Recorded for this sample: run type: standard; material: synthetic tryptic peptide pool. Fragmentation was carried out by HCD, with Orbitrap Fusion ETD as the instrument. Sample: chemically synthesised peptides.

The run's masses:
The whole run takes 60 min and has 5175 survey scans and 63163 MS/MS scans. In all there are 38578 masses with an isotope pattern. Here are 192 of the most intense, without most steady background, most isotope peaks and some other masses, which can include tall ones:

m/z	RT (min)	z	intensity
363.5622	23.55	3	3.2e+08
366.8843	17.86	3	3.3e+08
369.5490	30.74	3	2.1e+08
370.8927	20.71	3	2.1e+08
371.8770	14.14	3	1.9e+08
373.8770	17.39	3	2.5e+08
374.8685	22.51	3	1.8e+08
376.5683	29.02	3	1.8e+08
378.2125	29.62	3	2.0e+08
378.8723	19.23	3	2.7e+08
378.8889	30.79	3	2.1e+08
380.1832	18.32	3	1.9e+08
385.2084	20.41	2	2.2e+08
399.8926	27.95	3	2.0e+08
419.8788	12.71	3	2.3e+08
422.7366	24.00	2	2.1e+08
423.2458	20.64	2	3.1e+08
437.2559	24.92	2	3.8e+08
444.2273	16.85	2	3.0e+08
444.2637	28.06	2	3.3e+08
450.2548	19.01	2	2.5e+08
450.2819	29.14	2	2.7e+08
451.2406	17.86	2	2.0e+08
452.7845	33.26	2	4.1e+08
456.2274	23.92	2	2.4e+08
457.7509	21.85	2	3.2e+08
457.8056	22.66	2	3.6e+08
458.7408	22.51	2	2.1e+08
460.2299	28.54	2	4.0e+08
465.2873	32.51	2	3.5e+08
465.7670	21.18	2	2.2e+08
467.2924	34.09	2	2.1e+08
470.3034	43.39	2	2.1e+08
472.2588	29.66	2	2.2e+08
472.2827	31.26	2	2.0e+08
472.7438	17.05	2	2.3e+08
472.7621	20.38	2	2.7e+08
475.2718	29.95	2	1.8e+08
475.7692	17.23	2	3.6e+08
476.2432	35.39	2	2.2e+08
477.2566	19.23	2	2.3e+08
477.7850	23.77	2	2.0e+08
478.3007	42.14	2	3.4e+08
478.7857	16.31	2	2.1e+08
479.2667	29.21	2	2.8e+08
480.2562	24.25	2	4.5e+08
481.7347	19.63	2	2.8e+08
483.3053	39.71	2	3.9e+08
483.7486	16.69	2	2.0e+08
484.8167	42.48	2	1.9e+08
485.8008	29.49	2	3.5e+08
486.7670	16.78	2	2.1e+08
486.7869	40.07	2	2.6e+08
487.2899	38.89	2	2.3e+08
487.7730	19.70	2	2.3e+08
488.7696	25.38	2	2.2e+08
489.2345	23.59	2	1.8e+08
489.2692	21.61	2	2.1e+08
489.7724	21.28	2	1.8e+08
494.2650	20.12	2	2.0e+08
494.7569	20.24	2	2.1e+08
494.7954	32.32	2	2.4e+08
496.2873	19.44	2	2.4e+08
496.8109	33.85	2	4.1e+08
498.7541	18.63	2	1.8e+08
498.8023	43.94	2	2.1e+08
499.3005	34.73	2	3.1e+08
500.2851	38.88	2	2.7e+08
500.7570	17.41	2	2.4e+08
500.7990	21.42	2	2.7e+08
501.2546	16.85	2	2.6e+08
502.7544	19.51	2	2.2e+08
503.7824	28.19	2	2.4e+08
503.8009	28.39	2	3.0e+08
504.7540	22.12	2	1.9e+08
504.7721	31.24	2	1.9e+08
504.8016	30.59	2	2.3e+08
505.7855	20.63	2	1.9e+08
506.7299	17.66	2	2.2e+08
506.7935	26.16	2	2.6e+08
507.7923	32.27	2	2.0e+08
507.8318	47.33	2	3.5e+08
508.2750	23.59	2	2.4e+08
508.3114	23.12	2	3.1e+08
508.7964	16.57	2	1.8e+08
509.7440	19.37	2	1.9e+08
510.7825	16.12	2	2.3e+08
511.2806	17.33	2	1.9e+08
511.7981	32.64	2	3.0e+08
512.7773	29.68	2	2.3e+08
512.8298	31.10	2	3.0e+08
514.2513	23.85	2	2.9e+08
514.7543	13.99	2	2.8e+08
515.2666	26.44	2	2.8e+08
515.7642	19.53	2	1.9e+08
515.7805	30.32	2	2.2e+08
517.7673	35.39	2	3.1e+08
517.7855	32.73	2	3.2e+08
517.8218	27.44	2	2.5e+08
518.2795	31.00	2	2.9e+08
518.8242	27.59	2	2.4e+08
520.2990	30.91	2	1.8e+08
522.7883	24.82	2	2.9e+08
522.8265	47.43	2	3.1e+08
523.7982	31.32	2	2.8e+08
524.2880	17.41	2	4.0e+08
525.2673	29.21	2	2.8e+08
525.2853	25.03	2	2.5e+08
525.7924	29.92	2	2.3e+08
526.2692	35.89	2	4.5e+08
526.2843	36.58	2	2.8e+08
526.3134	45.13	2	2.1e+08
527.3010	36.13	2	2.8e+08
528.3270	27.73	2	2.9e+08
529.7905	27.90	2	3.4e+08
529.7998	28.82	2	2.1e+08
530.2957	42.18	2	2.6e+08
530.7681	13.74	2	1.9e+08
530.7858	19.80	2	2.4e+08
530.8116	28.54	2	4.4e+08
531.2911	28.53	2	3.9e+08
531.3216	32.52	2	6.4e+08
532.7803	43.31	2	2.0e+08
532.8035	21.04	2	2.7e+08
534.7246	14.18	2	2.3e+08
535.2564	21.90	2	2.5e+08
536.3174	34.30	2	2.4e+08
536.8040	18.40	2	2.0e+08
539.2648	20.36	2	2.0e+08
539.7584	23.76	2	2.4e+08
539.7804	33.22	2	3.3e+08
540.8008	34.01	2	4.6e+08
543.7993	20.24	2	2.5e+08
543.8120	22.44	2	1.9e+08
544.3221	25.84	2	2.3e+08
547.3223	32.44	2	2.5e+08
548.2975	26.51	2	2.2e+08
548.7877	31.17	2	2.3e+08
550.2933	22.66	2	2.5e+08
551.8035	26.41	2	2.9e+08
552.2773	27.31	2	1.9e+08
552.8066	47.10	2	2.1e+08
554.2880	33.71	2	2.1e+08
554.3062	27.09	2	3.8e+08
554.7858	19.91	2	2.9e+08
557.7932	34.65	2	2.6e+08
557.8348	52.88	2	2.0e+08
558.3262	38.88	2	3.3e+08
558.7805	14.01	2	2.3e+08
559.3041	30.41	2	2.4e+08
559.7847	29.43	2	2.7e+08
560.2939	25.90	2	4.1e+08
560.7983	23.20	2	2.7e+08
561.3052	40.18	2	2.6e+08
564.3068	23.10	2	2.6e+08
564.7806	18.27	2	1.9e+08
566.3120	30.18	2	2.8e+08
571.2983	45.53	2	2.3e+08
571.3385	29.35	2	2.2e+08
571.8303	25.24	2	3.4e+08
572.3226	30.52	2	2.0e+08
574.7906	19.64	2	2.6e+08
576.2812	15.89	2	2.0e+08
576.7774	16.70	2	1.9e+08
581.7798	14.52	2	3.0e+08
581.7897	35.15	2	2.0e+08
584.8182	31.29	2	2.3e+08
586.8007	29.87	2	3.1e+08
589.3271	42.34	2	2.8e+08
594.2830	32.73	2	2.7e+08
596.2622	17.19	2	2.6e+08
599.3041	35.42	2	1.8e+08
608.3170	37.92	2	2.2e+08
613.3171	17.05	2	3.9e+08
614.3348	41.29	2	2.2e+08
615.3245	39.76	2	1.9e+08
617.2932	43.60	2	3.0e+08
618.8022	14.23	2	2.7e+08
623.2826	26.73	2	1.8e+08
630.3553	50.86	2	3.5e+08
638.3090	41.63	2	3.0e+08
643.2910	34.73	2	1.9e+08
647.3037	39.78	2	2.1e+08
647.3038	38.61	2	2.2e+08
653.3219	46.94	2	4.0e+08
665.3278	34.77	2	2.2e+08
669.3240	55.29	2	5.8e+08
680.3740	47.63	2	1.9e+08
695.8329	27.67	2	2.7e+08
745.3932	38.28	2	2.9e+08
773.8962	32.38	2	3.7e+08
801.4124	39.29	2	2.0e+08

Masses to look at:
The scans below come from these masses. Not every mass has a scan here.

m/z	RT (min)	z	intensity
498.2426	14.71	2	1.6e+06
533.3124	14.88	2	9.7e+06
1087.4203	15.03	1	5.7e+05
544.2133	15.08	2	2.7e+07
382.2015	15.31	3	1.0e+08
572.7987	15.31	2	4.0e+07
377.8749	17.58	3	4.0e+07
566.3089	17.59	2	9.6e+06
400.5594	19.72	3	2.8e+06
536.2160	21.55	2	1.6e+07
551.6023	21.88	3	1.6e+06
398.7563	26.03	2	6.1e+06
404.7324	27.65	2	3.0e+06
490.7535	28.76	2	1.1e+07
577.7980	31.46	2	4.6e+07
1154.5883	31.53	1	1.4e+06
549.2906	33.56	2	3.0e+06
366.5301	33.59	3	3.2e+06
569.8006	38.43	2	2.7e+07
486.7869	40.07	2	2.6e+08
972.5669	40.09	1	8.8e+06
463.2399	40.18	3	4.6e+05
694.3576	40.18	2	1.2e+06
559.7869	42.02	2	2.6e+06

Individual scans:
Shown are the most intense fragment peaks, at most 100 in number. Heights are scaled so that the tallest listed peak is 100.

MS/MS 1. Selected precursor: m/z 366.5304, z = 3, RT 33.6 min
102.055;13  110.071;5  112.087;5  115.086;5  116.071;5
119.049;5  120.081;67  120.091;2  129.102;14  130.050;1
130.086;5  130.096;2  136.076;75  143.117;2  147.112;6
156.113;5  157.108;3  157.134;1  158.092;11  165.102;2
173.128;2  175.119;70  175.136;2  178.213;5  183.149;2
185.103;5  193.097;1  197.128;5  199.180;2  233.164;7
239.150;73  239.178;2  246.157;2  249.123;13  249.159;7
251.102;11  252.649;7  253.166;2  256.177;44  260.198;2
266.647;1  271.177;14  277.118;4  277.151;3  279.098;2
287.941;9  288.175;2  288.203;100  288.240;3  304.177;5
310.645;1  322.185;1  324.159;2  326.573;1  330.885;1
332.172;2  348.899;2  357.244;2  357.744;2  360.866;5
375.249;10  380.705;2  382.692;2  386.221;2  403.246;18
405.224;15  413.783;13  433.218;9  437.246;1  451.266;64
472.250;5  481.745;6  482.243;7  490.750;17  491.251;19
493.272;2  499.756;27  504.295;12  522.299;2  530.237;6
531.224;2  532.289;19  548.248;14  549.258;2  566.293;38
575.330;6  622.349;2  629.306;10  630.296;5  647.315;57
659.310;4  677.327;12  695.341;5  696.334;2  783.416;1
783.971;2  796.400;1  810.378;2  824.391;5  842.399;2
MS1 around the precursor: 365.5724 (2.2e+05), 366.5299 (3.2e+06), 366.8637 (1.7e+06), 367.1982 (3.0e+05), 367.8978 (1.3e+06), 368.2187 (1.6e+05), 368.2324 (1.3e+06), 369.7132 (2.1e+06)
Leading candidate: VRFEDYLR
Confidence: 99%
Competing matches: nothing close
Assigned peaks:
102.055 → imm. E
112.087 → imm. R-NH3
120.081 → b2-NH3++
136.076 → imm. Y
157.108 → y1-H2O
158.092 → y1-NH3
175.119 → y1
239.150 → b2-NH3
249.123 → internal FE-CO
249.159 → internal YL-CO
251.102 → internal DY-CO
256.177 → b2
266.647 → b4++
271.177 → y2-NH3
277.118 → internal FE
277.151 → internal YL
279.098 → internal DY
288.203 → y2
304.177 → internal RF
324.159 → b5++
375.249 → a3
386.221 → b3-NH3
403.246 → b3
433.218 → internal RFE
451.266 → y3
490.750 → y7-H2O++
491.251 → y7-H2O++ isotope
499.756 → y7++
504.295 → a4
532.289 → b4
548.248 → internal RFED
549.258 → internal RFED isotope
566.293 → y4
629.306 → b5-H2O
647.315 → b5
677.327 → y5-H2O
695.341 → y5
696.334 → y5 isotope
810.378 → b6
824.391 → y6-H2O
842.399 → y6

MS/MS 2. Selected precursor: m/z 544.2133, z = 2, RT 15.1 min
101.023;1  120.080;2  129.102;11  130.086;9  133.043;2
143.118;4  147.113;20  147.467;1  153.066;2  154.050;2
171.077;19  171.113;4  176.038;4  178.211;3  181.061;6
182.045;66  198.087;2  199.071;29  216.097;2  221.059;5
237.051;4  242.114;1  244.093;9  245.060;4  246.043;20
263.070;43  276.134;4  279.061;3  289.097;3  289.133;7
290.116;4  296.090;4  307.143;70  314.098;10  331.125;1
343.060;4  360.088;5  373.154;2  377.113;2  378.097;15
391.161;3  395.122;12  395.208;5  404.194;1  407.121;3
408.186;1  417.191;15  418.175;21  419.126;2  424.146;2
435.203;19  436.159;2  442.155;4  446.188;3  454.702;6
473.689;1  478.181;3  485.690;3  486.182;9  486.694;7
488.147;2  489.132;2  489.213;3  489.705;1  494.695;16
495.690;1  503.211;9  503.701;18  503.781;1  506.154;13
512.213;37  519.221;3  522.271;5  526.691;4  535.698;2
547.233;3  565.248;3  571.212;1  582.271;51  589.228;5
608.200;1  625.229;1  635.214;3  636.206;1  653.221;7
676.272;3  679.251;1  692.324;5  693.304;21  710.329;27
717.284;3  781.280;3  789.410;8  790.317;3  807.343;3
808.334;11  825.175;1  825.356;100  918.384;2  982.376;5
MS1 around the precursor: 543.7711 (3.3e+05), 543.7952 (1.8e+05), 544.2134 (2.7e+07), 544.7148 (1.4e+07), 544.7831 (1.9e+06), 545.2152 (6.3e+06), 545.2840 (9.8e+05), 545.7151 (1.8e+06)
Leading candidate: DM(ox)DQFQC(cam)K
Confidence: 99%
Competing matches: nothing close
Assigned peaks:
120.080 → imm. F
129.102 → y1-H2O
130.086 → y1-NH3
133.043 → imm. C(cam)
147.113 → y1
199.071 → b2-CH4SO
216.097 → internal DQ-CO
244.093 → internal DQ
245.060 → b2-H2O
263.070 → b2
276.134 → internal QF
289.097 → internal QC(cam)
289.133 → y2-H2O
290.116 → y2-NH3
307.143 → y2
314.098 → b3-CH4SO
360.088 → b3-H2O
378.097 → b3
391.161 → internal DQF
404.194 → internal QFQ
417.191 → y3-H2O
418.175 → y3-NH3
435.203 → y3
436.159 → internal FQC(cam)
442.155 → b4-CH4SO
478.181 → y7-NH3++
488.147 → b4-H2O
489.132 → b4-NH3
506.154 → b4
512.213 → parent-CH4SO++
519.221 → internal DQFQ
535.698 → parent-NH3++
565.248 → y4-NH3
582.271 → y4
589.228 → b5-CH4SO
625.229 → a5
635.214 → b5-H2O
653.221 → b5
693.304 → y5-NH3
710.329 → y5
717.284 → b6-CH4SO
781.280 → b6
807.343 → y6-H2O
808.334 → y6-NH3
825.356 → y6

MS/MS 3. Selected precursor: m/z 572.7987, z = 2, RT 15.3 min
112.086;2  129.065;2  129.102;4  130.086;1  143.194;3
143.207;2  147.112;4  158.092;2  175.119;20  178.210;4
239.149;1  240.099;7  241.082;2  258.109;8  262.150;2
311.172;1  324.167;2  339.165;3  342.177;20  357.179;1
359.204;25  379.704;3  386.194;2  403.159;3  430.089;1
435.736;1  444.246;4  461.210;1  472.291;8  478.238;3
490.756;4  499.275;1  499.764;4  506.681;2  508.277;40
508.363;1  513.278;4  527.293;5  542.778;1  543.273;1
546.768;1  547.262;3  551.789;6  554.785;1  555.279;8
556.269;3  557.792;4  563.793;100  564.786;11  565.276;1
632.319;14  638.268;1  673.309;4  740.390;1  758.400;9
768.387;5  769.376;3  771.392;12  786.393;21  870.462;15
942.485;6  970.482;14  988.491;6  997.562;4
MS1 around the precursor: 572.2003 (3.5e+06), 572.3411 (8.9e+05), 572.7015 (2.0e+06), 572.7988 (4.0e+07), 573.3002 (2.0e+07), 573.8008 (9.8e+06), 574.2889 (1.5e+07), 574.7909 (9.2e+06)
Leading candidate: EQVRC(cam)IPSR
Confidence: 99%
Competing matches: nothing close
Assigned peaks:
112.086 → imm. R-NH3
158.092 → y1-NH3
175.119 → y1
240.099 → b2-H2O
241.082 → b2-NH3
258.109 → b2
262.150 → y2
339.165 → b3-H2O
342.177 → y3-NH3
357.179 → b3
359.204 → y3
435.736 → y7-NH3++
444.246 → y7++
472.291 → y4
499.275 → y8-H2O++
499.764 → y8-NH3++
508.277 → y8++
513.278 → b4
563.793 → parent-H2O++
632.319 → y5
673.309 → b5
758.400 → a6
768.387 → b6-H2O
771.392 → y6-NH3
786.393 → b6
870.462 → y7-NH3
942.485 → a8
970.482 → b8

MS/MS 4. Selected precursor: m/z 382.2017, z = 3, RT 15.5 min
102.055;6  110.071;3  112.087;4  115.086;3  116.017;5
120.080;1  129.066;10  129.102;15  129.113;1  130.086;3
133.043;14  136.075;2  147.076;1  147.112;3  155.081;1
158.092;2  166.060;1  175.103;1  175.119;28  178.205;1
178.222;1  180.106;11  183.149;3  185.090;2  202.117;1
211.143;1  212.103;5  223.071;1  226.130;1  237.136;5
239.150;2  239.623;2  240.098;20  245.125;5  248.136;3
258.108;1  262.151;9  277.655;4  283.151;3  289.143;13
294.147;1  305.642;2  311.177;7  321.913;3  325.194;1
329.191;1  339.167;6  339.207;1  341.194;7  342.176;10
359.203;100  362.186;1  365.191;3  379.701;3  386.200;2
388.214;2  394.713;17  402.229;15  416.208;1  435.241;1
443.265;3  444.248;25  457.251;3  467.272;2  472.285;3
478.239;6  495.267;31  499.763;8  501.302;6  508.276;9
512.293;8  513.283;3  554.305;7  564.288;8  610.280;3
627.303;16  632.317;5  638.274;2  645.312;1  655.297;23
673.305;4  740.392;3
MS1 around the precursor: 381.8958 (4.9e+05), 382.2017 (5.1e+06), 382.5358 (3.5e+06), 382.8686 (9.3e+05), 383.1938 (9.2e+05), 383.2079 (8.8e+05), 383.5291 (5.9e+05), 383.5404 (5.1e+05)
The same neutral mass as scan 3, at another charge and at about the same time. Shared peaks include scan 3's b5, y1, y2, y3, y4, y5, y7++ and y8++.
Leading candidate: EQVRC(cam)IPSR
Confidence: 99%
Competing matches: nothing close
Assigned peaks:
102.055 → a1
112.087 → imm. R-NH3
129.113 → imm. R
133.043 → imm. C(cam)
158.092 → y1-NH3
175.119 → y1
180.106 → y3++
183.149 → internal IP-CO
185.090 → internal PS
211.143 → internal IP
240.098 → b2-H2O
245.125 → y2-NH3
248.136 → b4-H2O++
258.108 → b2
262.151 → y2
339.167 → b3-H2O
341.194 → y3-H2O
342.176 → y3-NH3
359.203 → y3
386.200 → y6-NH3++
394.713 → y6++
416.208 → internal VRC(cam)
435.241 → y7-H2O++
444.248 → y7++
472.285 → y4
495.267 → b4-H2O
499.763 → y8-NH3++
508.276 → y8++
632.317 → y5
645.312 → a5
655.297 → b5-H2O
673.305 → b5

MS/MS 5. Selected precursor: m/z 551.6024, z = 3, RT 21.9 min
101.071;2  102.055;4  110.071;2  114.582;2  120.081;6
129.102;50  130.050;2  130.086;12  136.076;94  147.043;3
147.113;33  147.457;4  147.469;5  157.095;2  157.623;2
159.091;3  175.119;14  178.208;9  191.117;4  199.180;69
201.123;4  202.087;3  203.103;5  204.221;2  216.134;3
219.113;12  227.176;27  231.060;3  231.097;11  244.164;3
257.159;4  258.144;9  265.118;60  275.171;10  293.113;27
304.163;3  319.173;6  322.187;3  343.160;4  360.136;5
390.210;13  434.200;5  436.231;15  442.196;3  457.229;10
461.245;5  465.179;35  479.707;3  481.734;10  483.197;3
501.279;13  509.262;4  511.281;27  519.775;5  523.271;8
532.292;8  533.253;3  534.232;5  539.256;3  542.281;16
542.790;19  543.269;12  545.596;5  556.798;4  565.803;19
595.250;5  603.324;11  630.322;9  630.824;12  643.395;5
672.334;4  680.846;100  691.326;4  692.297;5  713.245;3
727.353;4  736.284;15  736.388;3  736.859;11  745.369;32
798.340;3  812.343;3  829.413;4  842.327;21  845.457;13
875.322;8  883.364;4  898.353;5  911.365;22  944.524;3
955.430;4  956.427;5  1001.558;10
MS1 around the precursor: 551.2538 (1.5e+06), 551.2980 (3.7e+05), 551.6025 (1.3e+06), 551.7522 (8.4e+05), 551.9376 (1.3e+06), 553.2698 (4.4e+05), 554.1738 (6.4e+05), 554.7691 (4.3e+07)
Leading candidate: YETEEGVNKAAWQK
Confidence: 99%
Competing matches: nothing close
Assigned peaks:
101.071 → imm. Q
102.055 → imm. E
129.102 → y1-H2O
130.086 → y1-NH3
136.076 → imm. Y
147.113 → y1
157.095 → internal GV
159.091 → imm. W
203.103 → internal ET-CO
231.097 → internal ET
257.159 → y2-H2O
258.144 → y2-NH3
265.118 → a2
275.171 → y2
293.113 → b2
360.136 → internal ETE
461.245 → y3
501.279 → y9++
532.292 → y4
545.596 → parent-H2O+++
556.798 → y10-H2O++
565.803 → y10++
603.324 → y5
630.322 → y11++
630.824 → y11++ isotope
672.334 → y12-NH3++
680.846 → y12++
736.859 → y13-NH3++
745.369 → y13++
845.457 → y7
944.524 → y8
1001.558 → y9

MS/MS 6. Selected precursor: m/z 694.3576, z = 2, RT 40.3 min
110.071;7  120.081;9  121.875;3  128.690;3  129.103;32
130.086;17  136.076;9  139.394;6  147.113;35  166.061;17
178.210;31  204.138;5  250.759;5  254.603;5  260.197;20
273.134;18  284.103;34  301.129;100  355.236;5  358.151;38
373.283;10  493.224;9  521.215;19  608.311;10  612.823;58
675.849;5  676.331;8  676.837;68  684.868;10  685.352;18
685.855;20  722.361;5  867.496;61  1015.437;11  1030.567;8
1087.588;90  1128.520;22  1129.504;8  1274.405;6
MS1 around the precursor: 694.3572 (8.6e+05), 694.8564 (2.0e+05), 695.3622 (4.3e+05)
Leading candidate: YHGYPYSFLIK
Confidence: 99%
Competing matches: nothing close
Assigned peaks:
110.071 → imm. H
120.081 → imm. F
129.103 → y1-H2O
130.086 → y1-NH3
136.076 → imm. Y
147.113 → y1
260.197 → y2
273.134 → a2
301.129 → b2
358.151 → b3
373.283 → y3
493.224 → a4
521.215 → b4
608.311 → internal PYSFL
612.823 → y10++
685.352 → parent-H2O++
685.855 → parent-H2O++ isotope
867.496 → y7
1015.437 → b8
1030.567 → y8
1087.588 → y9
1128.520 → b9
1129.504 → b9 isotope

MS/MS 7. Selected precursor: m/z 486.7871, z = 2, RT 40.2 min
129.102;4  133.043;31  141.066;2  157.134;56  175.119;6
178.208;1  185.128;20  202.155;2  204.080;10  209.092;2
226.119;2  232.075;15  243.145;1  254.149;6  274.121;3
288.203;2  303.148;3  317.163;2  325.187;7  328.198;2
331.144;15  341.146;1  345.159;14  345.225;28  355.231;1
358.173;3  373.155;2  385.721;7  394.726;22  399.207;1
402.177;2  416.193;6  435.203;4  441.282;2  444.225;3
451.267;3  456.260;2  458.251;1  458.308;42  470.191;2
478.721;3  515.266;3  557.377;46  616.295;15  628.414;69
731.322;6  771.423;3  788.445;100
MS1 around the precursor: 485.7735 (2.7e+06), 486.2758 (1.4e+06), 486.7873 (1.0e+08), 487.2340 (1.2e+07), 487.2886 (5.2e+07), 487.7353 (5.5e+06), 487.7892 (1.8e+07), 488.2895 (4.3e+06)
Leading candidate: ALC(cam)AVLGLR
Confidence: 99%
Competing matches: nothing close
Assigned peaks:
133.043 → imm. C(cam)
157.134 → a2
175.119 → y1
185.128 → b2
204.080 → internal C(cam)A-CO
232.075 → internal C(cam)A
274.121 → internal LC(cam)
288.203 → y2
317.163 → a3
328.198 → y3-NH3
331.144 → internal C(cam)AV
345.159 → b3
345.225 → y3
394.726 → y7++
416.193 → b4
441.282 → y4-NH3
444.225 → internal LC(cam)AV
451.267 → y8++
458.308 → y4
515.266 → b5
557.377 → y5
628.414 → y6
771.423 → y7-NH3
788.445 → y7

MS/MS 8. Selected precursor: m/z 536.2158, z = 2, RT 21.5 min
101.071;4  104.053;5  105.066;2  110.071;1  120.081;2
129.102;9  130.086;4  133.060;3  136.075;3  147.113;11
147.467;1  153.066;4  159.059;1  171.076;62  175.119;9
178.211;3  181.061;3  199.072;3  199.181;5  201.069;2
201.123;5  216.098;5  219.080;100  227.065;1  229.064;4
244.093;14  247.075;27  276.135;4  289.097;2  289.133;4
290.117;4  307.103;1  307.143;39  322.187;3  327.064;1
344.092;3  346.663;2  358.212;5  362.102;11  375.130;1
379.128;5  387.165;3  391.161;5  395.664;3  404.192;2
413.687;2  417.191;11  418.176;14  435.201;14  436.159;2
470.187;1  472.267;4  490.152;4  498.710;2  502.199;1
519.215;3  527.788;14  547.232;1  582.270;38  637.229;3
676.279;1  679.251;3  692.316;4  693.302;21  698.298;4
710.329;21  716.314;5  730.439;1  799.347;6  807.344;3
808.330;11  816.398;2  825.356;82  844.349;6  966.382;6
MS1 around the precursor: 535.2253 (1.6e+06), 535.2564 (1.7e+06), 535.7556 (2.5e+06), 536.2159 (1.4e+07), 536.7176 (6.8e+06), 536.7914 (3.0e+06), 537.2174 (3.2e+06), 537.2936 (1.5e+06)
Compared with scan 2, this peptide measures about 16.00 Da lighter. Recurring here: scan 2's y1, y2, y3, y4, y5 and y6. Moved by the same mass: scan 2's b2 to 247.075, b3 to 362.102, b5 to 637.229.
Leading candidate: DMDQFQC(cam)K
Confidence: 99%
Competing matches: nothing close
Assigned peaks:
101.071 → imm. Q
104.053 → imm. M
120.081 → imm. F
129.102 → y1-H2O
130.086 → y1-NH3
147.113 → y1
216.098 → internal DQ-CO
219.080 → a2
229.064 → b2-H2O
244.093 → internal DQ
247.075 → b2
276.135 → internal QF
289.097 → internal QC(cam)
289.133 → y2-H2O
290.117 → y2-NH3
307.143 → y2
344.092 → b3-H2O
362.102 → b3
375.130 → internal MDQ
391.161 → internal DQF
404.192 → internal QFQ
417.191 → y3-H2O
418.176 → y3-NH3
435.201 → y3
436.159 → internal FQC(cam)
470.187 → y7-NH3++
519.215 → internal DQFQ
582.270 → y4
637.229 → b5
693.302 → y5-NH3
710.329 → y5
807.344 → y6-H2O
808.330 → y6-NH3
825.356 → y6

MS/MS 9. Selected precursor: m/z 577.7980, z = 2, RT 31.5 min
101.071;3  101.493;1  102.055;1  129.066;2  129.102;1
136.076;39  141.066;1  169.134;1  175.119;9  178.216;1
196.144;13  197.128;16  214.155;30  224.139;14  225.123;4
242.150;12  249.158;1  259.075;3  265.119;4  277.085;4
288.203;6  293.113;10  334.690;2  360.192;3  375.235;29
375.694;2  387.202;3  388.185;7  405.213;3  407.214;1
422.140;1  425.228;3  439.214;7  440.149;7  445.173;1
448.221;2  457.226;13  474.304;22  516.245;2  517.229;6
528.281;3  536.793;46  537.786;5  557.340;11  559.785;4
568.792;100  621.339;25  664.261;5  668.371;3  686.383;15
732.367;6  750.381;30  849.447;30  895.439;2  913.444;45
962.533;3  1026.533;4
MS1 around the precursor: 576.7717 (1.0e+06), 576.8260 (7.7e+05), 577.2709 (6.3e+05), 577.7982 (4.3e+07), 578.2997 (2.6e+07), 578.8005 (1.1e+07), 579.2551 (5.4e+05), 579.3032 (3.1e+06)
Leading candidate: QLYEM(ox)VSLR
Confidence: 99%
Competing matches: nothing close
Assigned peaks:
101.071 → a1
102.055 → imm. E
136.076 → imm. Y
175.119 → y1
214.155 → a2
224.139 → b2-H2O
225.123 → b2-NH3
242.150 → b2
259.075 → internal EM(ox)-H2O
265.119 → internal YE-CO
277.085 → internal EM(ox)
288.203 → y2
293.113 → internal YE
375.235 → y3
375.694 → y6++
387.202 → b3-H2O
388.185 → b3-NH3
405.213 → b3
422.140 → internal YEM(ox)-H2O
425.228 → y7-CH4SO++
440.149 → internal YEM(ox)
448.221 → y7-H2O++
457.226 → y7++
474.304 → y4
516.245 → b4-H2O
517.229 → b4-NH3
557.340 → y5-CH4SO
568.792 → parent-H2O++
621.339 → y5
664.261 → b5-NH3
686.383 → y6-CH4SO
732.367 → y6-H2O
750.381 → y6
849.447 → y7-CH4SO
895.439 → y7-H2O
913.444 → y7
962.533 → y8-CH4SO
1026.533 → y8

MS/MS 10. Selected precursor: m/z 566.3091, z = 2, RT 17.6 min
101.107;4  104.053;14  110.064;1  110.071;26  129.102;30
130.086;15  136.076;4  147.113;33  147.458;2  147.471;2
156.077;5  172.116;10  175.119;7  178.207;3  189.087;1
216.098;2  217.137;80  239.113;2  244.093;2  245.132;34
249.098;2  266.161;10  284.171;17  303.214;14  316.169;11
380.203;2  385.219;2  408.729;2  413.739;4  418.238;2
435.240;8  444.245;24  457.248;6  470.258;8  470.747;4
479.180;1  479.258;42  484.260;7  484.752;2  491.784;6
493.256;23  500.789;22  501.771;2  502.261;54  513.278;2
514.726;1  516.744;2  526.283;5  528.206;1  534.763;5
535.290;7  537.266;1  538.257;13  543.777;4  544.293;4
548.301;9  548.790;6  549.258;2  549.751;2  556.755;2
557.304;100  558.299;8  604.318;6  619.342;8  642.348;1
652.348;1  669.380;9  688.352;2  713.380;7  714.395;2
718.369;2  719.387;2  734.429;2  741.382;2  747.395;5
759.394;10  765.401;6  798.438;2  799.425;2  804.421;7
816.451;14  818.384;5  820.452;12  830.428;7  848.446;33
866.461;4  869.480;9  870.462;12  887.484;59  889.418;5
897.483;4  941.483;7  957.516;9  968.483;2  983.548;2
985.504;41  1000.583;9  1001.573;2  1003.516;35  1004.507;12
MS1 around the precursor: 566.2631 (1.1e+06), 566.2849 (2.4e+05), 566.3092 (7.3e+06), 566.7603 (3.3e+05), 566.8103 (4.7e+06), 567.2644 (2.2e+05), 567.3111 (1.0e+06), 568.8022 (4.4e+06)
Leading candidate: MLAFRQTHK
Confidence: 99%
Competing matches: nothing close
Assigned peaks:
101.107 → imm. K
104.053 → imm. M
110.071 → imm. H
129.102 → y1-H2O
130.086 → y1-NH3
147.113 → y1
217.137 → a2
239.113 → internal TH
245.132 → b2
266.161 → y2-H2O
284.171 → y2
316.169 → b3
385.219 → y3
408.729 → y6++
435.240 → y7-H2O++
444.245 → y7++
491.784 → y8-H2O++
493.256 → b8++
500.789 → y8++
513.278 → y4
557.304 → parent-H2O++
619.342 → b5
652.348 → y5-NH3
669.380 → y5
747.395 → b6
798.438 → y6-H2O
799.425 → y6-NH3
816.451 → y6
820.452 → a7
830.428 → b7-H2O
848.446 → b7
869.480 → y7-H2O
870.462 → y7-NH3
887.484 → y7
957.516 → a8
968.483 → b8-NH3
983.548 → y8-NH3
985.504 → b8

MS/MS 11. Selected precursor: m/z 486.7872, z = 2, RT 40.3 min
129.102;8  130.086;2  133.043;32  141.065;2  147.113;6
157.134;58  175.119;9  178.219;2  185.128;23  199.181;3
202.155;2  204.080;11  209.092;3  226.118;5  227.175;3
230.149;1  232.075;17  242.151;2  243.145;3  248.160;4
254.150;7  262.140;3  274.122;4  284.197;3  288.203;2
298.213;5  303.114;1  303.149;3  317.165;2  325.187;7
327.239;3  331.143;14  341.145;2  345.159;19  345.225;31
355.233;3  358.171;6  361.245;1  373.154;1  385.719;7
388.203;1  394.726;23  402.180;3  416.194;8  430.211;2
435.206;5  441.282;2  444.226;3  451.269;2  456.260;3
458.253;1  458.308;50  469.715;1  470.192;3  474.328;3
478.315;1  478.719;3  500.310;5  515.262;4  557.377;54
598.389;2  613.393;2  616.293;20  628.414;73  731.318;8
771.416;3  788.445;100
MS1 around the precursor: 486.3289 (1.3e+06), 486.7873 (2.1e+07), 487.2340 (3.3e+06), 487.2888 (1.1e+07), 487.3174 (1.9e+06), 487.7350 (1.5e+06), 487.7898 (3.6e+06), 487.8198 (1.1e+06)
The same precursor as scan 7 and at about the same time. Shared peaks include scan 7's y2, y3, y4, y5, y6, y7, y7++ and y8++.
Leading candidate: ALC(cam)AVLGLR
Confidence: 99%
Competing matches: nothing close
Assigned peaks:
133.043 → imm. C(cam)
157.134 → a2
175.119 → y1
185.128 → b2
204.080 → internal C(cam)A-CO
232.075 → internal C(cam)A
274.122 → internal LC(cam)
284.197 → internal AVL
288.203 → y2
317.165 → a3
331.143 → internal C(cam)AV
345.159 → b3
345.225 → y3
388.203 → a4
394.726 → y7++
416.194 → b4
441.282 → y4-NH3
444.226 → internal LC(cam)AV
451.269 → y8++
458.308 → y4
515.262 → b5
557.377 → y5
628.414 → y6
771.416 → y7-NH3
788.445 → y7

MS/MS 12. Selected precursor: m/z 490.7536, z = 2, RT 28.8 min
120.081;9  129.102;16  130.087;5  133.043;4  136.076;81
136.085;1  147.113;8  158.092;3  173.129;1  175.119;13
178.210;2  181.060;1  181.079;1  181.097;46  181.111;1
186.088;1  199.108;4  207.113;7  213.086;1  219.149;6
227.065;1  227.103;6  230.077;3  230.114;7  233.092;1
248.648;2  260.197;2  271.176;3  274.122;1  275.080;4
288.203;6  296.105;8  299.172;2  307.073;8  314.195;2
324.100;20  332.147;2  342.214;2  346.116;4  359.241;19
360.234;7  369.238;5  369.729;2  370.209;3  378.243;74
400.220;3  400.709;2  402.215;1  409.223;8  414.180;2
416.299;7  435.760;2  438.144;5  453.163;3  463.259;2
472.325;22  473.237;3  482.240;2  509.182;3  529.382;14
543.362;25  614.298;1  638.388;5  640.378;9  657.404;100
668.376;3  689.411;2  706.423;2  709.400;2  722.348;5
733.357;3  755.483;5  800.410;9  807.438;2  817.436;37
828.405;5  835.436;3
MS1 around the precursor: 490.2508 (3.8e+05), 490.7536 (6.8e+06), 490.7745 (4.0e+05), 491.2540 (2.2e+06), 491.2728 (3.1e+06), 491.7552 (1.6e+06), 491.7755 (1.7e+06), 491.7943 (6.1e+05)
Leading candidate: YC(cam)NALALR
Confidence: 99%
Competing matches: nothing close
Assigned peaks:
133.043 → imm. C(cam)
136.076 → imm. Y
158.092 → y1-NH3
175.119 → y1
186.088 → internal NA
271.176 → y2-NH3
275.080 → internal C(cam)N
288.203 → y2
296.105 → a2
299.172 → internal NAL
324.100 → b2
342.214 → y3-NH3
346.116 → internal C(cam)NA
359.241 → y3
370.209 → internal NALA
400.709 → y7-NH3++
409.223 → y7++
438.144 → b3
472.325 → y4
482.240 → parent-NH3++
509.182 → b4
543.362 → y5
640.378 → y6-NH3
657.404 → y6
800.410 → y7-NH3
817.436 → y7

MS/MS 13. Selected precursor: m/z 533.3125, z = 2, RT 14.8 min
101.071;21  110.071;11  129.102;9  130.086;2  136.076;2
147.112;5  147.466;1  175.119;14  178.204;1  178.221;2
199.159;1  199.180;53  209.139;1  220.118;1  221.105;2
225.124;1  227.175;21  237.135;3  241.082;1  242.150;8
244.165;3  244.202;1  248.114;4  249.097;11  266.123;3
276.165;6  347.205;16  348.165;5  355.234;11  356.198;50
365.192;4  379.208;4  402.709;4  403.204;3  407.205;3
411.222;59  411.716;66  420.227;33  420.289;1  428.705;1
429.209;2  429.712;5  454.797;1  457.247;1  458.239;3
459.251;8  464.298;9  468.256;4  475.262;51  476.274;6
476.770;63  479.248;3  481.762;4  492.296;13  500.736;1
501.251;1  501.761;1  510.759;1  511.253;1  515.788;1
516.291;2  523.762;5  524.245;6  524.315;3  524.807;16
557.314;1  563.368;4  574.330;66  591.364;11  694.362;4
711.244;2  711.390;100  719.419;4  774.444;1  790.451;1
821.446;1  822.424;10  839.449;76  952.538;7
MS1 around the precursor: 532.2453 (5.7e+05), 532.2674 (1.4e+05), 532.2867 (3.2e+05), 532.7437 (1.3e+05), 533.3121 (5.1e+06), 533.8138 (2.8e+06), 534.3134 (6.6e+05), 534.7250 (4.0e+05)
Leading candidate: ILQHVQATR
Confidence: 99%
Competing matches: nothing close
Assigned peaks:
101.071 → imm. Q
110.071 → imm. H
175.119 → y1
199.180 → a2
209.139 → internal HV-CO
227.175 → b2
237.135 → internal HV
242.150 → internal LQ
266.123 → internal QH
276.165 → y2
347.205 → y3
355.234 → b3
356.198 → y6++
365.192 → internal QHV
379.208 → internal LQH
411.222 → y7-H2O++
411.716 → y7-NH3++
420.227 → y7++
457.247 → y4-H2O
458.239 → y4-NH3
464.298 → a4
468.256 → y8-NH3++
475.262 → y4
476.274 → y4 isotope
476.770 → y8++
492.296 → b4
563.368 → a5
574.330 → y5
591.364 → b5
694.362 → y6-NH3
711.390 → y6
719.419 → b6
790.451 → b7
822.424 → y7-NH3
839.449 → y7
952.538 → y8

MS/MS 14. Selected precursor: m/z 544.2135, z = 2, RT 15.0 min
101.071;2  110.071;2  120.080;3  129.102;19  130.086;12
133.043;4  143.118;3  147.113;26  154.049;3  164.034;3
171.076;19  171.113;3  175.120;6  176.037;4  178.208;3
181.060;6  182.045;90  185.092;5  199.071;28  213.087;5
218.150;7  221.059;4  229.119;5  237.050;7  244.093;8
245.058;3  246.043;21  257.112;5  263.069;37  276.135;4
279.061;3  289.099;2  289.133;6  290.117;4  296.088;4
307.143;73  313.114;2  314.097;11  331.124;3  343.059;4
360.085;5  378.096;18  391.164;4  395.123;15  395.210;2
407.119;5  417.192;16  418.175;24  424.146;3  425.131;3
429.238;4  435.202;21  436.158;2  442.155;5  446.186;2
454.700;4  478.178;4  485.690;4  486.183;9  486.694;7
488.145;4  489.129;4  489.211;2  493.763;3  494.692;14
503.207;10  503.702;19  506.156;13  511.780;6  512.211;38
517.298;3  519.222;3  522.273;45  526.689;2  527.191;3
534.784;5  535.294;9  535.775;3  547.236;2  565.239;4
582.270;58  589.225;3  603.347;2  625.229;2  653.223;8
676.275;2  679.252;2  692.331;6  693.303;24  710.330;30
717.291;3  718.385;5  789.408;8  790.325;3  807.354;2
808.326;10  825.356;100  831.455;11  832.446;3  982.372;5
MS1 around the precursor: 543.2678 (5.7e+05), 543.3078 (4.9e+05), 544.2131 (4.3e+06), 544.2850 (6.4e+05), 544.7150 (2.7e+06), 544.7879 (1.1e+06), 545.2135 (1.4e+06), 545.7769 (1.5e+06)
Same precursor as scan 2 and at about the same time. Recurring here: scan 2's b4, b5, y1, y2, y3, y4, y5 and y6.
Leading candidate: DM(ox)DQFQC(cam)K
Confidence: 99%
Competing matches: nothing close
Assigned peaks:
101.071 → imm. Q
120.080 → imm. F
129.102 → y1-H2O
130.086 → y1-NH3
133.043 → imm. C(cam)
147.113 → y1
199.071 → b2-CH4SO
244.093 → internal DQ
245.058 → b2-H2O
263.069 → b2
276.135 → internal QF
289.099 → internal QC(cam)
289.133 → y2-H2O
290.117 → y2-NH3
307.143 → y2
314.097 → b3-CH4SO
360.085 → b3-H2O
378.096 → b3
391.164 → internal DQF
417.192 → y3-H2O
418.175 → y3-NH3
435.202 → y3
436.158 → internal FQC(cam)
442.155 → b4-CH4SO
454.700 → y7-CH4SO++
486.694 → y7++
488.145 → b4-H2O
489.129 → b4-NH3
506.156 → b4
512.211 → parent-CH4SO++
519.222 → internal DQFQ
565.239 → y4-NH3
582.270 → y4
589.225 → b5-CH4SO
625.229 → a5
653.223 → b5
693.303 → y5-NH3
710.330 → y5
717.291 → b6-CH4SO
808.326 → y6-NH3
825.356 → y6

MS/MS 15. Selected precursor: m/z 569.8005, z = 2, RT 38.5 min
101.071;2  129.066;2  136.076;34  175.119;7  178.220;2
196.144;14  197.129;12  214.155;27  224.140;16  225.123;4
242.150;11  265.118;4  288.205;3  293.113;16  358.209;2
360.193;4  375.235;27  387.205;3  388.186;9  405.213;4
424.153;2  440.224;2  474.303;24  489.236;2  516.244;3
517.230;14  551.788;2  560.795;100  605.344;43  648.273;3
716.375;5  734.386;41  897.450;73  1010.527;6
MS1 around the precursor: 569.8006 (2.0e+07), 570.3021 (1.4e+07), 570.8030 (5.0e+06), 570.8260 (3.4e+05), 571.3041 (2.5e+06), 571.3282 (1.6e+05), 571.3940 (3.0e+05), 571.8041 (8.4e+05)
Compared with scan 9, this peptide measures about 15.99 Da lighter. Shared peaks include scan 9's b2, b3, y1, y2, y3 and y4. Moved by the same mass: that scan's y5 to 605.344, y6 to 734.386, y7 to 897.450, y8 to 1010.527.
Leading candidate: QLYEMVSLR
Confidence: 99%
Competing matches: nothing close
Assigned peaks:
101.071 → a1
136.076 → imm. Y
175.119 → y1
214.155 → a2
224.140 → b2-H2O
225.123 → b2-NH3
242.150 → b2
265.118 → internal YE-CO
288.205 → y2
293.113 → internal YE
358.209 → y3-NH3
375.235 → y3
387.205 → b3-H2O
388.186 → b3-NH3
405.213 → b3
424.153 → internal YEM
440.224 → y7-H2O++
474.303 → y4
516.244 → b4-H2O
517.230 → b4-NH3
560.795 → parent-H2O++
605.344 → y5
648.273 → b5-NH3
716.375 → y6-H2O
734.386 → y6
897.450 → y7
1010.527 → y8

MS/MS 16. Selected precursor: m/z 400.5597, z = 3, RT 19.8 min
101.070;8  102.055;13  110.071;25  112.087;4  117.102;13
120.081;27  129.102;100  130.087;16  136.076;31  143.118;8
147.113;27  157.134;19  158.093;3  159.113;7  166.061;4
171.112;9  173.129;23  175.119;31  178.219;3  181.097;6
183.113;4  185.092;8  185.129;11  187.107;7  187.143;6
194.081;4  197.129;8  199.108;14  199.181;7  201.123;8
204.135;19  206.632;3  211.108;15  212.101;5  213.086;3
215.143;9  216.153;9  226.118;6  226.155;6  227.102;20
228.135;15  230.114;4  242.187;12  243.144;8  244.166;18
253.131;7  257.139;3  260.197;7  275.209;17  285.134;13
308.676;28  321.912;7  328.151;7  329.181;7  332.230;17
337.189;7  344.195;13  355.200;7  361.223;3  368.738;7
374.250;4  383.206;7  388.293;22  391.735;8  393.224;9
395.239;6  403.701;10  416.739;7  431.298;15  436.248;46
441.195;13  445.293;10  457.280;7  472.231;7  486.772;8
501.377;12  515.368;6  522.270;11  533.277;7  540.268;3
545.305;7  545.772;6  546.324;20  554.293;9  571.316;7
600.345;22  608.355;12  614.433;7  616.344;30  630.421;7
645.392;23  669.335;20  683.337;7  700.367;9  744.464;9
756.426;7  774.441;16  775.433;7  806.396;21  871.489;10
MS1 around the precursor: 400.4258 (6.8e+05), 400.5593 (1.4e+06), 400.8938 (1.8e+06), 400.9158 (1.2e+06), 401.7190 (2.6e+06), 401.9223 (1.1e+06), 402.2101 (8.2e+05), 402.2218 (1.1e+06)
Leading candidate: VQTPEVDVKGK
Confidence: 99%
Competing matches: nothing close
Assigned peaks:
101.070 → imm. Q
102.055 → imm. E
129.102 → y1-H2O
130.087 → y1-NH3
147.113 → y1
187.107 → y2-NH3
204.135 → y2
211.108 → b2-NH3
216.153 → y4++
228.135 → b2
328.151 → internal TPE
329.181 → b3
332.230 → y3
431.298 → y4
436.248 → y8++
441.195 → internal PEVD
486.772 → y9++
540.268 → internal PEVDV
546.324 → y5
645.392 → y6
756.426 → y7-H2O
774.441 → y7
775.433 → y7 isotope
871.489 → y8

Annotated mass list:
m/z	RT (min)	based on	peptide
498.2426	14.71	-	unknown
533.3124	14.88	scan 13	ILQHVQATR
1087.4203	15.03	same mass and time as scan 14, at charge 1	DM(ox)DQFQC(cam)K
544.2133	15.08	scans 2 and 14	DM(ox)DQFQC(cam)K
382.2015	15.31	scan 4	EQVRC(cam)IPSR
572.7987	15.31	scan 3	EQVRC(cam)IPSR
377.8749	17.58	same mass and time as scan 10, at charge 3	MLAFRQTHK
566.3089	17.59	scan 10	MLAFRQTHK
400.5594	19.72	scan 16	VQTPEVDVKGK
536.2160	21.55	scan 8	DMDQFQC(cam)K
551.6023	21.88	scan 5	YETEEGVNKAAWQK
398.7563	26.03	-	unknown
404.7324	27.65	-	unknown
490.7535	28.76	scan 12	YC(cam)NALALR
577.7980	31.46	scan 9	QLYEM(ox)VSLR
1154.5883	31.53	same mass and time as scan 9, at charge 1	QLYEM(ox)VSLR
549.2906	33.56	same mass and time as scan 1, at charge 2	VRFEDYLR
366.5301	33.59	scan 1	VRFEDYLR
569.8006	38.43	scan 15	QLYEMVSLR
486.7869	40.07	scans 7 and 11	ALC(cam)AVLGLR
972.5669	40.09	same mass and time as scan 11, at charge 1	ALC(cam)AVLGLR
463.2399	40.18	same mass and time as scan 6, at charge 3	YHGYPYSFLIK
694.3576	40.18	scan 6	YHGYPYSFLIK
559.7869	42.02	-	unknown